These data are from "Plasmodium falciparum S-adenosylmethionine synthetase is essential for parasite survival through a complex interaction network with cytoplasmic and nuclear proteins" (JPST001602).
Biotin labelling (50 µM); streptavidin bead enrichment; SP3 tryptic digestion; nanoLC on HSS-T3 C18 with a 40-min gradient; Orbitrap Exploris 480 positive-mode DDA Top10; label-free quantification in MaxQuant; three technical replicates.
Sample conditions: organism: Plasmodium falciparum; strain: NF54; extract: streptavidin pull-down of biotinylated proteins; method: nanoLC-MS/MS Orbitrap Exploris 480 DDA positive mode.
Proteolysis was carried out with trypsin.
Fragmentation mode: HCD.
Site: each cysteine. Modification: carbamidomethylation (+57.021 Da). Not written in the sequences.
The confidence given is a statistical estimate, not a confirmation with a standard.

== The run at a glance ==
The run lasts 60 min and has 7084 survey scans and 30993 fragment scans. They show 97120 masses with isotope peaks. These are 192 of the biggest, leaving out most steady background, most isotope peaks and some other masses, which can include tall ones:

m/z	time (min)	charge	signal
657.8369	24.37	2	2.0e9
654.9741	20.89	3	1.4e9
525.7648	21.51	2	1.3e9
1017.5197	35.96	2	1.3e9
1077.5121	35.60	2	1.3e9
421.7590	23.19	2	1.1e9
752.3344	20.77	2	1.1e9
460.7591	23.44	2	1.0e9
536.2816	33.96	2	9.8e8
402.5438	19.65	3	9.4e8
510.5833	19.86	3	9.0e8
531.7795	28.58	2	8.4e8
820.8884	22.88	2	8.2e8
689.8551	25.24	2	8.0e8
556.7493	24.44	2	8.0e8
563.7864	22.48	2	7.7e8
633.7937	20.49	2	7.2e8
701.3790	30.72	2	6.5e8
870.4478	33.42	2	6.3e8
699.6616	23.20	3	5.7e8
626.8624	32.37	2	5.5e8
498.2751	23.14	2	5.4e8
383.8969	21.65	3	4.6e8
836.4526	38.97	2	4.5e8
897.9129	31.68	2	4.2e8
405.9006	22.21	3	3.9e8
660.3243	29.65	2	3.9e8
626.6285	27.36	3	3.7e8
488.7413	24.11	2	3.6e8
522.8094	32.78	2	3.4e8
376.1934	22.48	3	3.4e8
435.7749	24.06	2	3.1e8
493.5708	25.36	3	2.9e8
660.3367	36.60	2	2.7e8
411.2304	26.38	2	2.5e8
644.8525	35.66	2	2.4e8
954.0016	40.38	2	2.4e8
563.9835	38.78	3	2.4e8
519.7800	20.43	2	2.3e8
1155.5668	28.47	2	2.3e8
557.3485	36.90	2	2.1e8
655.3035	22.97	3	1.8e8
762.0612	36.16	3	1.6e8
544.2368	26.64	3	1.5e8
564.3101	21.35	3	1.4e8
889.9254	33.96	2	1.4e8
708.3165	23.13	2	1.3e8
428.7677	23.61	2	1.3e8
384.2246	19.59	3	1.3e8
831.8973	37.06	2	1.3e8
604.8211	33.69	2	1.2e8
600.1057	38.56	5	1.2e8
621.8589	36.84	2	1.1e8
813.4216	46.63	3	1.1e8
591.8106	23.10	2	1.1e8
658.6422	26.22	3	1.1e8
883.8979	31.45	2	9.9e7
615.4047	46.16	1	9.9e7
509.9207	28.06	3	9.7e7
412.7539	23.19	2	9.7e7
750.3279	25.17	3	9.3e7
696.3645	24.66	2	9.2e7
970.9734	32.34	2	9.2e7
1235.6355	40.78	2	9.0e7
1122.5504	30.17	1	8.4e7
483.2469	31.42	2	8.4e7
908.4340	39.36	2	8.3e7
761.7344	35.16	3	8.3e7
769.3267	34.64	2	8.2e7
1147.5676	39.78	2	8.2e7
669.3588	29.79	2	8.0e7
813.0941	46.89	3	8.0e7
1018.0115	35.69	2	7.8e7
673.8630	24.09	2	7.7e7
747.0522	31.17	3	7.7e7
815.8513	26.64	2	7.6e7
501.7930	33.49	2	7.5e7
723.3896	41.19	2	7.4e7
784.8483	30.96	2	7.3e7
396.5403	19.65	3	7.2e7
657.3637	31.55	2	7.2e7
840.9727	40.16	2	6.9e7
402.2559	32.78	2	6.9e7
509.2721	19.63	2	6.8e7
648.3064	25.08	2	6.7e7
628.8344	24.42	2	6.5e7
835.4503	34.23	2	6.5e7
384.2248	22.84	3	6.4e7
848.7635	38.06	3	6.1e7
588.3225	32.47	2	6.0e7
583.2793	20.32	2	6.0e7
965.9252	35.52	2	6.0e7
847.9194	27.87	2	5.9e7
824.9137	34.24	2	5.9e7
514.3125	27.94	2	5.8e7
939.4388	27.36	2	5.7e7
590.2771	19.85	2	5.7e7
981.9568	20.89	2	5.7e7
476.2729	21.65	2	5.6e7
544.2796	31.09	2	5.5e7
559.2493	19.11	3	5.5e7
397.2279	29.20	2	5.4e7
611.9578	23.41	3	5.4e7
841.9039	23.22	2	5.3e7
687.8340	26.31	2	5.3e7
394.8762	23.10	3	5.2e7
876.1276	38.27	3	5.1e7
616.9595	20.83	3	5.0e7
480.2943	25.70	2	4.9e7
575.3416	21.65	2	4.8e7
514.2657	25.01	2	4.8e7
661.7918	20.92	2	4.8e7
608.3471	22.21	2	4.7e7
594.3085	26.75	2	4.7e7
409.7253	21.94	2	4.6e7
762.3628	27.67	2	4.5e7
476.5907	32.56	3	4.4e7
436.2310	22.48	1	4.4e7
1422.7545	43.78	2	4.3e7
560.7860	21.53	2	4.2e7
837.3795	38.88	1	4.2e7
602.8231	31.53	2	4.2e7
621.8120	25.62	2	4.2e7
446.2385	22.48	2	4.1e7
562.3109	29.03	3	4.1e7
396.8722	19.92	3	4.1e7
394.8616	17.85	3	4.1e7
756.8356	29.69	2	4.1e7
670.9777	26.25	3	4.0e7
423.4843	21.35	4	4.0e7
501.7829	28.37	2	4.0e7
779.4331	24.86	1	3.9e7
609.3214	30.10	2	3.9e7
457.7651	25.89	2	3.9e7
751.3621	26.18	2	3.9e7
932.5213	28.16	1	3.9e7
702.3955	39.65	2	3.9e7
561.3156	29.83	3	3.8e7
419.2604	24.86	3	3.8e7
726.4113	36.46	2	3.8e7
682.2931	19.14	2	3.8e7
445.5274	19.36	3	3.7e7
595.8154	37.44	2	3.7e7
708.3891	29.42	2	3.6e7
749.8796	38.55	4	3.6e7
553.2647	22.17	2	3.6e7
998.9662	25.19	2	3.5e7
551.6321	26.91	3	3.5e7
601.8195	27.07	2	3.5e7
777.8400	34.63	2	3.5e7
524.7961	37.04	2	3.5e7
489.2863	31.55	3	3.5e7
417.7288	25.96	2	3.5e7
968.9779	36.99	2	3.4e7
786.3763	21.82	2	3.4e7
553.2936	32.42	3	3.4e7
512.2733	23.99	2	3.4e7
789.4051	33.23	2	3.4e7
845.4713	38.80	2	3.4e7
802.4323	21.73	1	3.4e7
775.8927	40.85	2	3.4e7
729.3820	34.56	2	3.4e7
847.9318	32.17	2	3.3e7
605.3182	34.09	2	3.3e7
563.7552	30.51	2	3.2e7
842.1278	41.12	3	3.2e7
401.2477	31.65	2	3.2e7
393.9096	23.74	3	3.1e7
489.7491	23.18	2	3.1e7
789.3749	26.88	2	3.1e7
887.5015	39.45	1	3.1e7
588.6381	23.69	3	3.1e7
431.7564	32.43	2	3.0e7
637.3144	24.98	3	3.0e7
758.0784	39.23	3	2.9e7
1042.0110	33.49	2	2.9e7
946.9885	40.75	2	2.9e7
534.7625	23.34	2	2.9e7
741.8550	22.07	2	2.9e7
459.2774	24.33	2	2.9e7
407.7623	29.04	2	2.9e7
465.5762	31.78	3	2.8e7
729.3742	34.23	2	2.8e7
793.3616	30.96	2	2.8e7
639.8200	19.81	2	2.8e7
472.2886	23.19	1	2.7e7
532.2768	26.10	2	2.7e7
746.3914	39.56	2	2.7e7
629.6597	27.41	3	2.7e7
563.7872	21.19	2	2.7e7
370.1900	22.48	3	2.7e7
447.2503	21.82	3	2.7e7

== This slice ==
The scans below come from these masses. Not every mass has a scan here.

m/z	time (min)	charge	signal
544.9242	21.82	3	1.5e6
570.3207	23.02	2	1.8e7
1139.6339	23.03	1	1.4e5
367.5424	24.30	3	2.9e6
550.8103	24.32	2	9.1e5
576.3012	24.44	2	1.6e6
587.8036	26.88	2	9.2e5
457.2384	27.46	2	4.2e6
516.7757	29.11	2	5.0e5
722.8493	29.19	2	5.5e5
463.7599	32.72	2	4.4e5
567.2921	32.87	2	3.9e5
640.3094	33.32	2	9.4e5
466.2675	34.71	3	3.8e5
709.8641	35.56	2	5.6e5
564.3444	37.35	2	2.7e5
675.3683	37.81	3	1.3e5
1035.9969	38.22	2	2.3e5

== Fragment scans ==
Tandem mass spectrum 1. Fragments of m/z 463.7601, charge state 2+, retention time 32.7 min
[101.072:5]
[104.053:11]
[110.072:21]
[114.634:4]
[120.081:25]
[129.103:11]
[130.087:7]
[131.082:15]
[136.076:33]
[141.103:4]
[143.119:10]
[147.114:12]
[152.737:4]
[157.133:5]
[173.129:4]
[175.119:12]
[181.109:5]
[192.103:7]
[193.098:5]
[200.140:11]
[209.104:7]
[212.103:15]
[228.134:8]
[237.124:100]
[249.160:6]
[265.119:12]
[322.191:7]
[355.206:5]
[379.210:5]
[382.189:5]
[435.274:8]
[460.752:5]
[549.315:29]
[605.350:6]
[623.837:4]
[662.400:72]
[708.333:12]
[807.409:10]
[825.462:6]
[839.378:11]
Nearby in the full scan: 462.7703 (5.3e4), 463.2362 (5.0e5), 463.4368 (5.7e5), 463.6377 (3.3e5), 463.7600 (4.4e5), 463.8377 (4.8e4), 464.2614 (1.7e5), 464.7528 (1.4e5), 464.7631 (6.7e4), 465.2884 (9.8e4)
Explained peaks: y1+ (175.119); y2+ (322.191); y3+ (435.274); y4+ (549.315); y5+ (662.400); y6+ (825.462); b2+ (265.119); a2+ (237.124); int. LN-CO (200.140); int. LN (228.134); F immonium (120.081); Y immonium (136.076)
Putative IDs: {"TYLNLFR": "very high"}

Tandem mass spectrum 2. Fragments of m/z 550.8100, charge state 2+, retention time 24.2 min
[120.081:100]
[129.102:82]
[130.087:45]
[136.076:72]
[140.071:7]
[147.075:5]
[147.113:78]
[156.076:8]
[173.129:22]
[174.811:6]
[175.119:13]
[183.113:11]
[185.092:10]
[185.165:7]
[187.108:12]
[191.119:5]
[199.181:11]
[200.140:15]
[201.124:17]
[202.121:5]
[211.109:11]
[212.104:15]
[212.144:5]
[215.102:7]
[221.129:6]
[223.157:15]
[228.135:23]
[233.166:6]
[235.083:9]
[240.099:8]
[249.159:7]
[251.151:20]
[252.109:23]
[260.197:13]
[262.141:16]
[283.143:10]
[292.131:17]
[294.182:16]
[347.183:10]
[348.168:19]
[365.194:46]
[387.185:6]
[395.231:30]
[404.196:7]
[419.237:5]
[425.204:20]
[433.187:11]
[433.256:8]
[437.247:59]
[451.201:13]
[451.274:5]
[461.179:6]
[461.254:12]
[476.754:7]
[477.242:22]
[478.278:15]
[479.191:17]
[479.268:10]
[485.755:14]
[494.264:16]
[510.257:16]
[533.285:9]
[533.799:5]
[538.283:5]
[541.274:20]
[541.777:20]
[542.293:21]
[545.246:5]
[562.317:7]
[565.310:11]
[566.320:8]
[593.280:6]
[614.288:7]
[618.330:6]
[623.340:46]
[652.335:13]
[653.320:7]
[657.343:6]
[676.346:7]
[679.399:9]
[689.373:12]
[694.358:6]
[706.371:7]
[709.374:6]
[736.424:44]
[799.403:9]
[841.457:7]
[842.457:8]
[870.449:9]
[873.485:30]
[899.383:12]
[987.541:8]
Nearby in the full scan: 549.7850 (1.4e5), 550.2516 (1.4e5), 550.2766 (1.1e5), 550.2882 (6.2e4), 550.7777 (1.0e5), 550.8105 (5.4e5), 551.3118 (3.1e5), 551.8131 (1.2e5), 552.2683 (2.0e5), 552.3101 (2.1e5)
Explained peaks: y1+ (147.113); y2+ (294.182); y3+ (395.231); y4+ (510.257); y5+ (623.340); y6+ (736.424); y7+ (873.485); y7++ (437.247); y8++ (494.264); b2+ (228.135); b3+ (365.194); b4+ (478.278); y1-H2O+ (129.102); y1-NH3+ (130.087); y8-NH3++ (485.755); b2-NH3+ (211.109); b3-H2O+ (347.183); b3-NH3+ (348.168); b4-NH3+ (461.254); a2+ (200.140); p-NH3++ (542.293); int. HI-CO (223.157); int. HI (251.151); int. NH (252.109); F immonium (120.081)
Putative IDs: {"INHIIDTFK": "very high"}

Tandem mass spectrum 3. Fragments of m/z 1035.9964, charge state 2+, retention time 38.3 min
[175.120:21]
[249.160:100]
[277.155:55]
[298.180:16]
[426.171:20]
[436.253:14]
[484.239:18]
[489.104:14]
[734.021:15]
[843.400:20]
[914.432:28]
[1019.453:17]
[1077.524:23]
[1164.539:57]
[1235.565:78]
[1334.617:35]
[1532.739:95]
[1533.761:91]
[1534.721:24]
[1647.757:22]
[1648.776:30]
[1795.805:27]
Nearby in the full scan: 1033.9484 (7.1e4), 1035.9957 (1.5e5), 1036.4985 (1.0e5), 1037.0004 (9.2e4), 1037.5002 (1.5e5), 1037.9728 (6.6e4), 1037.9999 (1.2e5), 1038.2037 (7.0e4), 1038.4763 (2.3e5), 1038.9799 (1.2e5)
Explained peaks: y1+ (175.120); y6+ (843.400); y7+ (914.432); y9+ (1164.539); y10+ (1235.565); y11+ (1334.617); y13+ (1532.739); y14+ (1647.757); b2+ (277.155); a2+ (249.160)
Putative IDs: {"IYFDPTVASYAYYNLDR": "very high"}

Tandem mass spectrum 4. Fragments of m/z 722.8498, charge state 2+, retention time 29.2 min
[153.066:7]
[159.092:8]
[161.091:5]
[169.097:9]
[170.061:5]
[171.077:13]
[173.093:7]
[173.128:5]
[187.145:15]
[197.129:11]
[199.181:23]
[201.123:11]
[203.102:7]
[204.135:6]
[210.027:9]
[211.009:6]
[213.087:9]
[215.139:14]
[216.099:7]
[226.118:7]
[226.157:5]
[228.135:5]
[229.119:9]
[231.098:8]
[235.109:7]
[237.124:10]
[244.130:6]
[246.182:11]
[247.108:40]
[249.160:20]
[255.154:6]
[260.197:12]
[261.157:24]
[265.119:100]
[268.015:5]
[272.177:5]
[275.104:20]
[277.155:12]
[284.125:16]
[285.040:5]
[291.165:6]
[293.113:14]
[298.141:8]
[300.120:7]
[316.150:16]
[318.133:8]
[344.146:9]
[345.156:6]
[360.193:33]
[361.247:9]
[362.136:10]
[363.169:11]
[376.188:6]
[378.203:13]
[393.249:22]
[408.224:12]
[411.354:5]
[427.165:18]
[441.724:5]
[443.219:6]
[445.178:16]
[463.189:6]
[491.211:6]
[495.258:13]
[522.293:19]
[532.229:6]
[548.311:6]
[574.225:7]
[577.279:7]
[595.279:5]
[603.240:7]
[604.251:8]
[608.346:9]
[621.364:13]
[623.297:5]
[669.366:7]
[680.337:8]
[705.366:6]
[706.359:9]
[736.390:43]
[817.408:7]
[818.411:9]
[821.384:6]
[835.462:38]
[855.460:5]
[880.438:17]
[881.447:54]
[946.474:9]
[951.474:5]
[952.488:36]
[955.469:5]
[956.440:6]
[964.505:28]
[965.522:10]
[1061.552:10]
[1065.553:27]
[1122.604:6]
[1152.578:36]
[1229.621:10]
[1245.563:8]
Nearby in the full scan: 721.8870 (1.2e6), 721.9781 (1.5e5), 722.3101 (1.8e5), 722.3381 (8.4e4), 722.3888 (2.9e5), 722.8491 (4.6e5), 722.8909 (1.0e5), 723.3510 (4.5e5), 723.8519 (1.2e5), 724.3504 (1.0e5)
Explained peaks: y2+ (246.182); y3+ (393.249); y4+ (522.293); y5+ (621.364); y6+ (736.390); y7+ (835.462); y8+ (964.505); y9+ (1065.553); y10+ (1152.578); b2+ (293.113); y8-H2O+ (946.474); b2-H2O+ (275.104); b3-H2O+ (362.136); b4-H2O+ (463.189); a2+ (265.119); int. STE-H2O (300.120); int. STE (318.133); int. EVD (344.146); int. VEF (376.188)
Putative IDs: {"EYSTEVDVEFVK": "very high"}

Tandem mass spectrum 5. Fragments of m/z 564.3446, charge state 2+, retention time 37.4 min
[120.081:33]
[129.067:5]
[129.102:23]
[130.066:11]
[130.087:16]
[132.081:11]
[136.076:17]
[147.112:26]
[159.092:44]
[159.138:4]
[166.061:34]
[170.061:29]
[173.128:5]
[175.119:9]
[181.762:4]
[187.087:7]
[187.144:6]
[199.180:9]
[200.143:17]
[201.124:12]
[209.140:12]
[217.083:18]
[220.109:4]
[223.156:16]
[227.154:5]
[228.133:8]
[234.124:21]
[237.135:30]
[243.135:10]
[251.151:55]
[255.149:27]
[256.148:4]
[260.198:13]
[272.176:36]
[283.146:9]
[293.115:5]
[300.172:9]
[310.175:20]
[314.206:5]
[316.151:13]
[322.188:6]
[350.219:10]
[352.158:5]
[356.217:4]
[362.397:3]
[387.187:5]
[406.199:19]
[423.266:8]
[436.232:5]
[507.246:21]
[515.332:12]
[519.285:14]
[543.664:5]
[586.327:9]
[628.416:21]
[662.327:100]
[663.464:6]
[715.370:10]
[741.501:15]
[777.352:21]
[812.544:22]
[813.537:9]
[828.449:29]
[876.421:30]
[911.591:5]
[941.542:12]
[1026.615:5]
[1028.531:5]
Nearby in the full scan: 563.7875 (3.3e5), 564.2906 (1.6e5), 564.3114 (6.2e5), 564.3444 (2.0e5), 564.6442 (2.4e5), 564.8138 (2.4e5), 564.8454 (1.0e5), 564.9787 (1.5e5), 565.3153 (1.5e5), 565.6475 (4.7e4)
Explained peaks: y1+ (175.119); y4+ (515.332); y5+ (628.416); y6+ (741.501); y7+ (812.544); b2+ (217.083); b3+ (316.151); b4+ (387.187)
Putative IDs: {"TDVAILLNLR": "high"}

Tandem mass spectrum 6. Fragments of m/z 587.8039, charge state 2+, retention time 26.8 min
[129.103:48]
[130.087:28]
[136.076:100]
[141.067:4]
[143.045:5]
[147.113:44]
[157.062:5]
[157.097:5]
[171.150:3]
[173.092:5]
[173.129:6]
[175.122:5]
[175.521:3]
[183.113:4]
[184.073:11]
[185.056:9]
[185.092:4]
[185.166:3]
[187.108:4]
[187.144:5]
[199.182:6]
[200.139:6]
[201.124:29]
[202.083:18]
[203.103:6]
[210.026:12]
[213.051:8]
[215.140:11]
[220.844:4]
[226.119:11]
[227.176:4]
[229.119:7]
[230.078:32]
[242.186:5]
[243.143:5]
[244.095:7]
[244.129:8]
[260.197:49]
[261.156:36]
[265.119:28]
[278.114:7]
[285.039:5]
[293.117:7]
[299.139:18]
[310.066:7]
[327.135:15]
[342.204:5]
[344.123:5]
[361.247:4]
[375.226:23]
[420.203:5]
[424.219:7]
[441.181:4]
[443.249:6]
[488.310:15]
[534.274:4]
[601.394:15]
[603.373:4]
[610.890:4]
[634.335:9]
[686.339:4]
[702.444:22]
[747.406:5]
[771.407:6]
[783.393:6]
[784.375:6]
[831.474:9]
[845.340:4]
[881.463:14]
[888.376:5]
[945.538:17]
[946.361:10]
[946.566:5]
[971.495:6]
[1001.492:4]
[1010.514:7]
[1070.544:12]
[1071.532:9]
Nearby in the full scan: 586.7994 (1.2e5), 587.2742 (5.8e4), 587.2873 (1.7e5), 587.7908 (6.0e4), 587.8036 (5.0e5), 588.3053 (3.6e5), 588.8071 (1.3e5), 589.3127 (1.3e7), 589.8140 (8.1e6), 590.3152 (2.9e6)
Explained peaks: y1+ (147.113); y2+ (260.197); y3+ (375.226); y4+ (488.310); y5+ (601.394); y6+ (702.444); y8+ (945.538); b2+ (230.078); b3+ (344.123); y1-H2O+ (129.103); y1-NH3+ (130.087); y2-H2O+ (242.186); b2-NH3+ (213.051); a2+ (202.083); int. LID (342.204); int. TLID (443.249)
Putative IDs: {"NDNETLIDIK": "very high"}

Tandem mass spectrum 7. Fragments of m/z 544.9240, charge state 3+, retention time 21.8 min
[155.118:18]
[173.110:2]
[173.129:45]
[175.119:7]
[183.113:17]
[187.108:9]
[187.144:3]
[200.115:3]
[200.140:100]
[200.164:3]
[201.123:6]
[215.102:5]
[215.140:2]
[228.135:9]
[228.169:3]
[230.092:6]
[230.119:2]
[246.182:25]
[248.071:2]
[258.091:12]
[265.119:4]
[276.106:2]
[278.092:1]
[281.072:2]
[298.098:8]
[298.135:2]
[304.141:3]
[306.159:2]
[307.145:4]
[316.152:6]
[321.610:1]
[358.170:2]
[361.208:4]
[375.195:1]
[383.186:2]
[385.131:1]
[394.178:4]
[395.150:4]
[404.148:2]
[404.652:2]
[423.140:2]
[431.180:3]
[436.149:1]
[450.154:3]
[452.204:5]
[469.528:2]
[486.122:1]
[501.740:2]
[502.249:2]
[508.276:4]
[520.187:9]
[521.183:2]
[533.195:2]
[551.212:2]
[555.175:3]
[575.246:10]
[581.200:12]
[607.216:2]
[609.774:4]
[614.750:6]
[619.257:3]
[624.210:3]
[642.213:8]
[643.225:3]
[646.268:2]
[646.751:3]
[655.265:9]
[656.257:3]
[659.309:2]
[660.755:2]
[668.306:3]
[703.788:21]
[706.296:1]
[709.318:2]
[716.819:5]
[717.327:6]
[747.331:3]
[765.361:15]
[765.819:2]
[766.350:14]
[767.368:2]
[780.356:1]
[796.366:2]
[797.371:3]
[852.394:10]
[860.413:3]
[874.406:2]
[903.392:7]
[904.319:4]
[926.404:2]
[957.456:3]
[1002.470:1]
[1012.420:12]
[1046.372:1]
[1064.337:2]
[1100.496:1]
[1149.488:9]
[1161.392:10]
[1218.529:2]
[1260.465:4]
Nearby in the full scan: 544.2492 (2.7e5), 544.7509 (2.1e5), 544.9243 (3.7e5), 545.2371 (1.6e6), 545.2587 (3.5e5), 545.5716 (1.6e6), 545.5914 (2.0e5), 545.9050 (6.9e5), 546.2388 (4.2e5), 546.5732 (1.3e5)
Explained peaks: y2+ (307.145); y3+ (394.178); y6+ (709.318); y7+ (766.350); y8+ (903.392); y8++ (452.204); y9+ (1002.470); y9++ (501.740); y11+ (1218.529); y11++ (609.774); y12++ (659.309); y13++ (716.819); b2+ (201.123); b3+ (316.152); b2-H2O+ (183.113); b3-H2O+ (298.135); a2+ (173.129); int. DVTD (431.180); y13++ iso1 (717.327)
Putative IDs: {"SIDVTDVHGDSISCK": "very high"}

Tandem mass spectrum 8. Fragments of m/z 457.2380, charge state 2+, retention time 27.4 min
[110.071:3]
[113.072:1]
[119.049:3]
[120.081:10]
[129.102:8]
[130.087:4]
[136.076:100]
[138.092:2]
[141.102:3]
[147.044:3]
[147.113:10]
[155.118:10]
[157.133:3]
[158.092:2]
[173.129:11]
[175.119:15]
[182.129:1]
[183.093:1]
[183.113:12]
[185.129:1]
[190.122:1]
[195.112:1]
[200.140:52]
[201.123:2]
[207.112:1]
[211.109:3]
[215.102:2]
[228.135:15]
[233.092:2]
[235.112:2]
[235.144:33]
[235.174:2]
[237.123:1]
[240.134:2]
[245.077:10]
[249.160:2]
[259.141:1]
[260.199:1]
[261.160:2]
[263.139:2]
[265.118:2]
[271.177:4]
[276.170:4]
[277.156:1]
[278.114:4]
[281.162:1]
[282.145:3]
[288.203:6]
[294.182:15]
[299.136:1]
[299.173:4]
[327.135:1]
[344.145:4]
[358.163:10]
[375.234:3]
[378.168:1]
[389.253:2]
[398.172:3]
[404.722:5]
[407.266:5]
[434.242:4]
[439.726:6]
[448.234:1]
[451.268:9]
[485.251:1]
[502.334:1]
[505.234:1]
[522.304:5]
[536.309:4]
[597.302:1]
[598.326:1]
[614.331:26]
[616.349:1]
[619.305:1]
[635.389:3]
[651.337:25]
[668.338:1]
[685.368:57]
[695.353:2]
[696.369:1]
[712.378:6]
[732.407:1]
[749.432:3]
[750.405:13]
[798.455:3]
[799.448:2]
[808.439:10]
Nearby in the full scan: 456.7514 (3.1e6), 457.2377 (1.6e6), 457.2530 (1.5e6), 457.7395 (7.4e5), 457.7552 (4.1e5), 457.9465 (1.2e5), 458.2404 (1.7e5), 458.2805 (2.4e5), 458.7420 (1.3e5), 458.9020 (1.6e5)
Explained peaks: y1+ (147.113); y2+ (294.182); y3+ (407.266); y4+ (536.309); y5+ (651.337); y6+ (750.405); b2+ (263.139); b3+ (378.168); y1-H2O+ (129.102); y1-NH3+ (130.087); y2-H2O+ (276.170); y2-NH3+ (277.156); y3-H2O+ (389.253); a2+ (235.144); p-H2O++ (448.234); int. VDE (344.145); int. DEL (358.163); int. DELF (505.234); F immonium (120.081); Y immonium (136.076)
Putative IDs: {"YVDELFK": "very high"}

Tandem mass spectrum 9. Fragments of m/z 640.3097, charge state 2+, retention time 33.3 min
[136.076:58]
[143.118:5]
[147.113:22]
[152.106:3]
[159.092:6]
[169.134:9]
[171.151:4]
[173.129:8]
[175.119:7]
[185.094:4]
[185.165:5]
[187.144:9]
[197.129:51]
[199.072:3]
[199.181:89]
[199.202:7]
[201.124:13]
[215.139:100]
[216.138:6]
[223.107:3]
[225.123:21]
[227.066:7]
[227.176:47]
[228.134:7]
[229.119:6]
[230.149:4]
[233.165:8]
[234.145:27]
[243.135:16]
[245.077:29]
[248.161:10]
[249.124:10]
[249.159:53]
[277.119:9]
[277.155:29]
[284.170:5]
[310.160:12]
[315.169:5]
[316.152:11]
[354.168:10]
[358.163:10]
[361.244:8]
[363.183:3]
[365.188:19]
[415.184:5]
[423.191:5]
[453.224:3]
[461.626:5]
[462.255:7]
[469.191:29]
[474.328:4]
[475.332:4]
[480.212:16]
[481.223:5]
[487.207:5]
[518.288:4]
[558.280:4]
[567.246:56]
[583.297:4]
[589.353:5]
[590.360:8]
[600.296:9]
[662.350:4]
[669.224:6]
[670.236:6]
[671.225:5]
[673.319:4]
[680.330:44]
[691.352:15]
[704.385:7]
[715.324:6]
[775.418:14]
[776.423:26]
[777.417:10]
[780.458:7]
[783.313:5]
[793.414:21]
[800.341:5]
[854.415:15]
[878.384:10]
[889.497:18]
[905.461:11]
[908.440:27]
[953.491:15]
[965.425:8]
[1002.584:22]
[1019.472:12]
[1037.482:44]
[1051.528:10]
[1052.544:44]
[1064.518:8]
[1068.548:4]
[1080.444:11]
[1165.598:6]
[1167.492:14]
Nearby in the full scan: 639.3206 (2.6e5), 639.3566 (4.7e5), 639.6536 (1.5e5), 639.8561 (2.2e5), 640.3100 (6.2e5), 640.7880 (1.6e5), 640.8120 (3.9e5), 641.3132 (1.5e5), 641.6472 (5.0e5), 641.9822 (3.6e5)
Explained peaks: y1+ (147.113); y2+ (234.145); y3+ (365.188); y4+ (480.212); y5+ (567.246); y6+ (680.330); y7+ (793.414); y8+ (908.440); y9+ (1037.482); b2+ (243.135); b4+ (487.207); y2-H2O+ (216.138); y9-H2O+ (1019.472); b2-H2O+ (225.123); b3-H2O+ (354.168); b4-H2O+ (469.191); a2+ (215.139); int. LSD (316.152); int. IED (358.163)
Putative IDs: {"EIEDLLSDMSK": "very high"}

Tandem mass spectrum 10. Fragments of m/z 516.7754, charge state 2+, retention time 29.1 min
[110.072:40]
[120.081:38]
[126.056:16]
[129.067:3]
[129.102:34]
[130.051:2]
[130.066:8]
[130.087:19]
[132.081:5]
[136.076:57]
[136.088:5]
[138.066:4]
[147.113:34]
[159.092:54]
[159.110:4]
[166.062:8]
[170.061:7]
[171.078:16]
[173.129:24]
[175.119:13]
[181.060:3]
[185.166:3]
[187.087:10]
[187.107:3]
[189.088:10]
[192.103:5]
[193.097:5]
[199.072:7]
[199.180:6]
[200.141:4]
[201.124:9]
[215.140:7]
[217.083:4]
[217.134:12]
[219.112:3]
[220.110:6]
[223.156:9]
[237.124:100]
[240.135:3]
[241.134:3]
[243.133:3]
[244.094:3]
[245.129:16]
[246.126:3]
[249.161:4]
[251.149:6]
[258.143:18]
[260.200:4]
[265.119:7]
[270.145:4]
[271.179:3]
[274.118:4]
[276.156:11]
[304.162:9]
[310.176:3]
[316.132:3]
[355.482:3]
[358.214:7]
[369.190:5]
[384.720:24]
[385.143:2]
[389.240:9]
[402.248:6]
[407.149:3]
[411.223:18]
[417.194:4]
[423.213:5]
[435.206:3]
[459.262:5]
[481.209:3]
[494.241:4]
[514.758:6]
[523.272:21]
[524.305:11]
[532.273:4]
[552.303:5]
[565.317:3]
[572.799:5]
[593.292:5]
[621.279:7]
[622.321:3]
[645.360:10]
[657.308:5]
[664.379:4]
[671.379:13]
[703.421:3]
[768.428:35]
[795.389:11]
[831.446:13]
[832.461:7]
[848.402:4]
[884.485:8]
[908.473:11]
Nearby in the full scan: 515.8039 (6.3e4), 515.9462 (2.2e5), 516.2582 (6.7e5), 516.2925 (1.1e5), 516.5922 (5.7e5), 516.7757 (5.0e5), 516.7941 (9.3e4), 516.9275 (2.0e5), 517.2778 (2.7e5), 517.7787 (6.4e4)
Explained peaks: y1+ (147.113); y2+ (310.176); y3+ (411.223); y4+ (524.305); y5+ (671.379); y6+ (768.428); y6++ (384.720); b2+ (265.119); b5+ (622.321); y1-H2O+ (129.102); y1-NH3+ (130.087); a2+ (237.124); int. PFI (358.214); int. PFIT (459.262); F immonium (120.081); Y immonium (136.076)
Putative IDs: {"TYPFITYK": "very high"}
Probably co-isolated: ESWVHINEYIEK (3+), giving b2+ (217.083); y2+ (276.156); y3+ (389.240); y4+ (552.303); y6+ (795.389); y7+ (908.473)

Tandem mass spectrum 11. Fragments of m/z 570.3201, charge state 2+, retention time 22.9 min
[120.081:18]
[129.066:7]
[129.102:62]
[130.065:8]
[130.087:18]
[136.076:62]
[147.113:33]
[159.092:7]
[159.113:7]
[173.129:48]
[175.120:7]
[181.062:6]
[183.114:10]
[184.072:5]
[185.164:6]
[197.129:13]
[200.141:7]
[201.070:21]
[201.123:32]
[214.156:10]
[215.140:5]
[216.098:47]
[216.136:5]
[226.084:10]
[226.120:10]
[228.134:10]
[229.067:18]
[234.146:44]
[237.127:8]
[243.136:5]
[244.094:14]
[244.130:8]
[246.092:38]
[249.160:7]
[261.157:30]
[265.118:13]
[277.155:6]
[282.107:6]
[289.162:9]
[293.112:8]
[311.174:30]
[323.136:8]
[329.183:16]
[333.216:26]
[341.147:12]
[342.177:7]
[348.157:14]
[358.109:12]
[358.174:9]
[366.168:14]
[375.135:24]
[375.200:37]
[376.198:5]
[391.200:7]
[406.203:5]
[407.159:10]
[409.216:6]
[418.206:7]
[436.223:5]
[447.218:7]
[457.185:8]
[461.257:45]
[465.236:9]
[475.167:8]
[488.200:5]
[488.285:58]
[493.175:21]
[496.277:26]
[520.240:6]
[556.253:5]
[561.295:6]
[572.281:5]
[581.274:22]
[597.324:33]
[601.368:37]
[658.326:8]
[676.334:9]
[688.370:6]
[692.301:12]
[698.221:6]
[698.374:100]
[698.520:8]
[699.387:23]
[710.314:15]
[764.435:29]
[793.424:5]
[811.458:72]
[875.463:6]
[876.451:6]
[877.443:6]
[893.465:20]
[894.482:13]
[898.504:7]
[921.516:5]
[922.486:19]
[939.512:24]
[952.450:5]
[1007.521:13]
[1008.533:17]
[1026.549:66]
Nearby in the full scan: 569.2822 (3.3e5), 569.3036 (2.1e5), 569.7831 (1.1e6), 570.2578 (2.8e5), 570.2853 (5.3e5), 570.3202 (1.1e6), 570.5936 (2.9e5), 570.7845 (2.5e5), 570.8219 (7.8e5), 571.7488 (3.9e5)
Explained peaks: y1+ (147.113); y2+ (234.146); y3+ (333.216); y4+ (496.277); y5+ (597.324); y6+ (698.374); y7+ (811.458); y8+ (939.512); y9+ (1026.549); b2+ (201.123); b3+ (329.183); y1-H2O+ (129.102); y1-NH3+ (130.087); y2-H2O+ (216.136); y8-NH3+ (922.486); y8-H2O++ (461.257); y9-H2O+ (1008.533); b2-H2O+ (183.114); b3-H2O+ (311.174); a2+ (173.129); int. IT-H2O (197.129); int. IT (215.140); int. SQ (216.098); int. TY (265.118); int. TTY-H2O (348.157); int. TTY (366.168); int. TTYV (465.236); Y immonium (136.076)
Putative IDs: {"ISQITTYVSK": "very high"}

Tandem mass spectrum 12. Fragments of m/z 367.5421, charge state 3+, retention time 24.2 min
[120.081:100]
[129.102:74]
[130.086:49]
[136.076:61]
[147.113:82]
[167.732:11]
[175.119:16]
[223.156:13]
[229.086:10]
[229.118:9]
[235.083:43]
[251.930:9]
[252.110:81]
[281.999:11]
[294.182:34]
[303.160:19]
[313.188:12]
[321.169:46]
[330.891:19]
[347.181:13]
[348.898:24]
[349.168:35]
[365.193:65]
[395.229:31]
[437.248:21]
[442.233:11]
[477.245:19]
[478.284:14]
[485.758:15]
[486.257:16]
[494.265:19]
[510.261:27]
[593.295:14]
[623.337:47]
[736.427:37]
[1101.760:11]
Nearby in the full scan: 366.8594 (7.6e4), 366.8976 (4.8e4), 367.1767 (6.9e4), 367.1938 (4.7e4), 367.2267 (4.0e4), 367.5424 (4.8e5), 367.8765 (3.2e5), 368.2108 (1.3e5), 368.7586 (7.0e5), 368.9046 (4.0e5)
The same neutral mass as scan 2, in a different charge state and at about the same time. The peaks in common include that scan's y1+, y2+, y3+, y4+, y5+, y6+, y7++ and y8++.
Explained peaks: y1+ (147.113); y2+ (294.182); y3+ (395.229); y4+ (510.261); y5+ (623.337); y6+ (736.427); y7++ (437.248); y8++ (494.265); b3+ (365.193); b4+ (478.284); y1-H2O+ (129.102); y1-NH3+ (130.086); y8-NH3++ (485.758); b3-H2O+ (347.181); int. ID (229.118); int. NH (252.110); F immonium (120.081); y8-NH3++ iso1 (486.257)
Putative IDs: {"INHIIDTFK": "very high"}

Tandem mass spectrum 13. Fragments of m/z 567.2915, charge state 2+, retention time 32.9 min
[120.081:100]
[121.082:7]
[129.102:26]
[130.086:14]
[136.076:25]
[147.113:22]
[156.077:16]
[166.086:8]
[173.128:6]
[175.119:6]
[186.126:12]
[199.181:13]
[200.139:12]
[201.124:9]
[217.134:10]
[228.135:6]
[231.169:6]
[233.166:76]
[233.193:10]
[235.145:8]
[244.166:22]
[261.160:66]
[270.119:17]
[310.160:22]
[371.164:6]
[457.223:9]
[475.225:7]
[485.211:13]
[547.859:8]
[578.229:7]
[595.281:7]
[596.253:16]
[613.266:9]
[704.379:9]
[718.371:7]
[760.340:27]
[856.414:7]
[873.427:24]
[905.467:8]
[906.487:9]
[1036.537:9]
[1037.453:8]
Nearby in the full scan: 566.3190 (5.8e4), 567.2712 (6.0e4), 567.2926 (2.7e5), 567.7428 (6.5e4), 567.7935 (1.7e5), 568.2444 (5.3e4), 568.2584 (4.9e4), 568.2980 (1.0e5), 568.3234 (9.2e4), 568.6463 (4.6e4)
Explained peaks: y1+ (156.077); y2+ (270.119); y3+ (371.164); y4+ (485.211); y5+ (613.266); y6+ (760.340); y7+ (873.427); b2+ (261.160); y5-NH3+ (596.253); a2+ (233.166); F immonium (120.081); F immonium iso1 (121.082)
Putative IDs: {"LFLFQNTNH": "very high"}

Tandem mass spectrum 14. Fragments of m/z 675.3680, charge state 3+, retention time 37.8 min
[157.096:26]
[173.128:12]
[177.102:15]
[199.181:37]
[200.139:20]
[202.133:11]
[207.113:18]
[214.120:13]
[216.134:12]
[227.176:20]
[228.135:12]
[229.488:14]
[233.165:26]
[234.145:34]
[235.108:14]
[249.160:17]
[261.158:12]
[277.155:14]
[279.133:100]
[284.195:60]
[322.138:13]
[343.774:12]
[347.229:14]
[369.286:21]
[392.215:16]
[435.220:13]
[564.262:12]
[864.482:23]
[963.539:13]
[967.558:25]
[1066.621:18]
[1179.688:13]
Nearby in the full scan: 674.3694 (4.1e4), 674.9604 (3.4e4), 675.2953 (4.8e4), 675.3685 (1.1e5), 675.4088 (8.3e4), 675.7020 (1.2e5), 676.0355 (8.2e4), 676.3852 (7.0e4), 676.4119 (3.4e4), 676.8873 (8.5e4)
Explained peaks: y2+ (234.145); y3+ (347.229); y9+ (967.558); y10+ (1066.621); y11+ (1179.688); b2+ (157.096); b3+ (214.120); y2-H2O+ (216.134); int. LVA (284.195); int. YSA (322.138); int. SAYL (435.220)
Putative IDs: {"GVGFYSAYLVADHVVVISK": "high"}

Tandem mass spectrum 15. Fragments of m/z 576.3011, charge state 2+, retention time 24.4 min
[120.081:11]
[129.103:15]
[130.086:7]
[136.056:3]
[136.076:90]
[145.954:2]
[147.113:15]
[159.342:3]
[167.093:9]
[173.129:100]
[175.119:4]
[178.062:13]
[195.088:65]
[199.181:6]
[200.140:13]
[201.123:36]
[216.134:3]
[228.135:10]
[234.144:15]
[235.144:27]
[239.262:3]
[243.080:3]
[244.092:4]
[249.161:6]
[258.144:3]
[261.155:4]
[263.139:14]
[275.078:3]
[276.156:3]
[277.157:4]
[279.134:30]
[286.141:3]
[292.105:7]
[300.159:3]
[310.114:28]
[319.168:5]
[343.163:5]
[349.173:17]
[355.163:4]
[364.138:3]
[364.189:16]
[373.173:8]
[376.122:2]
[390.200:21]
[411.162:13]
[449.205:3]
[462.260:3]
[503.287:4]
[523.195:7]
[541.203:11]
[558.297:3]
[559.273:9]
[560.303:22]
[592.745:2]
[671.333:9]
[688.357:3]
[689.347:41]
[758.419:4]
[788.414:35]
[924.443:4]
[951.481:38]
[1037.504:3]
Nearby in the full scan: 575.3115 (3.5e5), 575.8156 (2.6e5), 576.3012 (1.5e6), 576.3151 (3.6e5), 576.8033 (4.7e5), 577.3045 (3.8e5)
Explained peaks: y1+ (147.113); y2+ (276.156); y3+ (390.200); y4+ (503.287); y5+ (560.303); y6+ (689.347); y7+ (788.414); y8+ (951.481); b2+ (201.123); b3+ (364.189); y1-H2O+ (129.103); y1-NH3+ (130.086); y2-H2O+ (258.144); y3-NH3+ (373.173); y6-H2O+ (671.333); a2+ (173.129); int. IN-CO (200.140); int. IN (228.135); int. YV-CO (235.144); int. NE (244.092); int. LY-CO (249.161); int. YV (263.139); int. LY (277.157); int. VEG (286.141); int. YVEG (449.205); Y immonium (136.076)
Putative IDs: {"SLYVEGINEK": "very high"}

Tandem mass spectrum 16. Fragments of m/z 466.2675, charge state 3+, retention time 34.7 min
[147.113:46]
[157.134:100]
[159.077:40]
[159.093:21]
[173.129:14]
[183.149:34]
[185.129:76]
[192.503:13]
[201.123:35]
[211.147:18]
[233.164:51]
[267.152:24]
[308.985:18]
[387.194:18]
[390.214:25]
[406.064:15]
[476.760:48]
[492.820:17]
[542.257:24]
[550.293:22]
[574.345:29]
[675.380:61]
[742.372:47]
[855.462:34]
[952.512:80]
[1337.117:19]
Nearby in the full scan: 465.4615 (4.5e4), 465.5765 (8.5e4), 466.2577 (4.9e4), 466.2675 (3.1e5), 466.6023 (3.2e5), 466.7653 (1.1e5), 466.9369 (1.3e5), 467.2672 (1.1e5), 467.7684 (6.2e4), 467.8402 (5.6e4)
Explained peaks: y1+ (147.113); y4+ (542.257); y6+ (742.372); y7+ (855.462); y8+ (952.512); y8++ (476.760); y9++ (550.293); b2+ (185.129); a2+ (157.134); int. LS-CO (173.129); int. LS (201.123)
Putative IDs: {"IAIFPLSLHEEK": "very high"}

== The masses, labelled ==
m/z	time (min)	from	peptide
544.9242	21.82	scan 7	SIDVTDVHGDSISCK
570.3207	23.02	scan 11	ISQITTYVSK
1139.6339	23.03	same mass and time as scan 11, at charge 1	ISQITTYVSK
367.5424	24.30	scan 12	INHIIDTFK
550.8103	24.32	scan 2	INHIIDTFK
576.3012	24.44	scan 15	SLYVEGINEK
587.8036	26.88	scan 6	NDNETLIDIK
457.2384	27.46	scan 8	YVDELFK
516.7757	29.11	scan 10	TYPFITYK
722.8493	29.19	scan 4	EYSTEVDVEFVK
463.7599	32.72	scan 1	TYLNLFR
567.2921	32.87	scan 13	LFLFQNTNH
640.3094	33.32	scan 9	EIEDLLSDMSK
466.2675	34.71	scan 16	IAIFPLSLHEEK
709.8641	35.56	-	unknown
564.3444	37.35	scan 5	TDVAILLNLR
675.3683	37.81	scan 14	GVGFYSAYLVADHVVVISK
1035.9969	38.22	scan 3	IYFDPTVASYAYYNLDR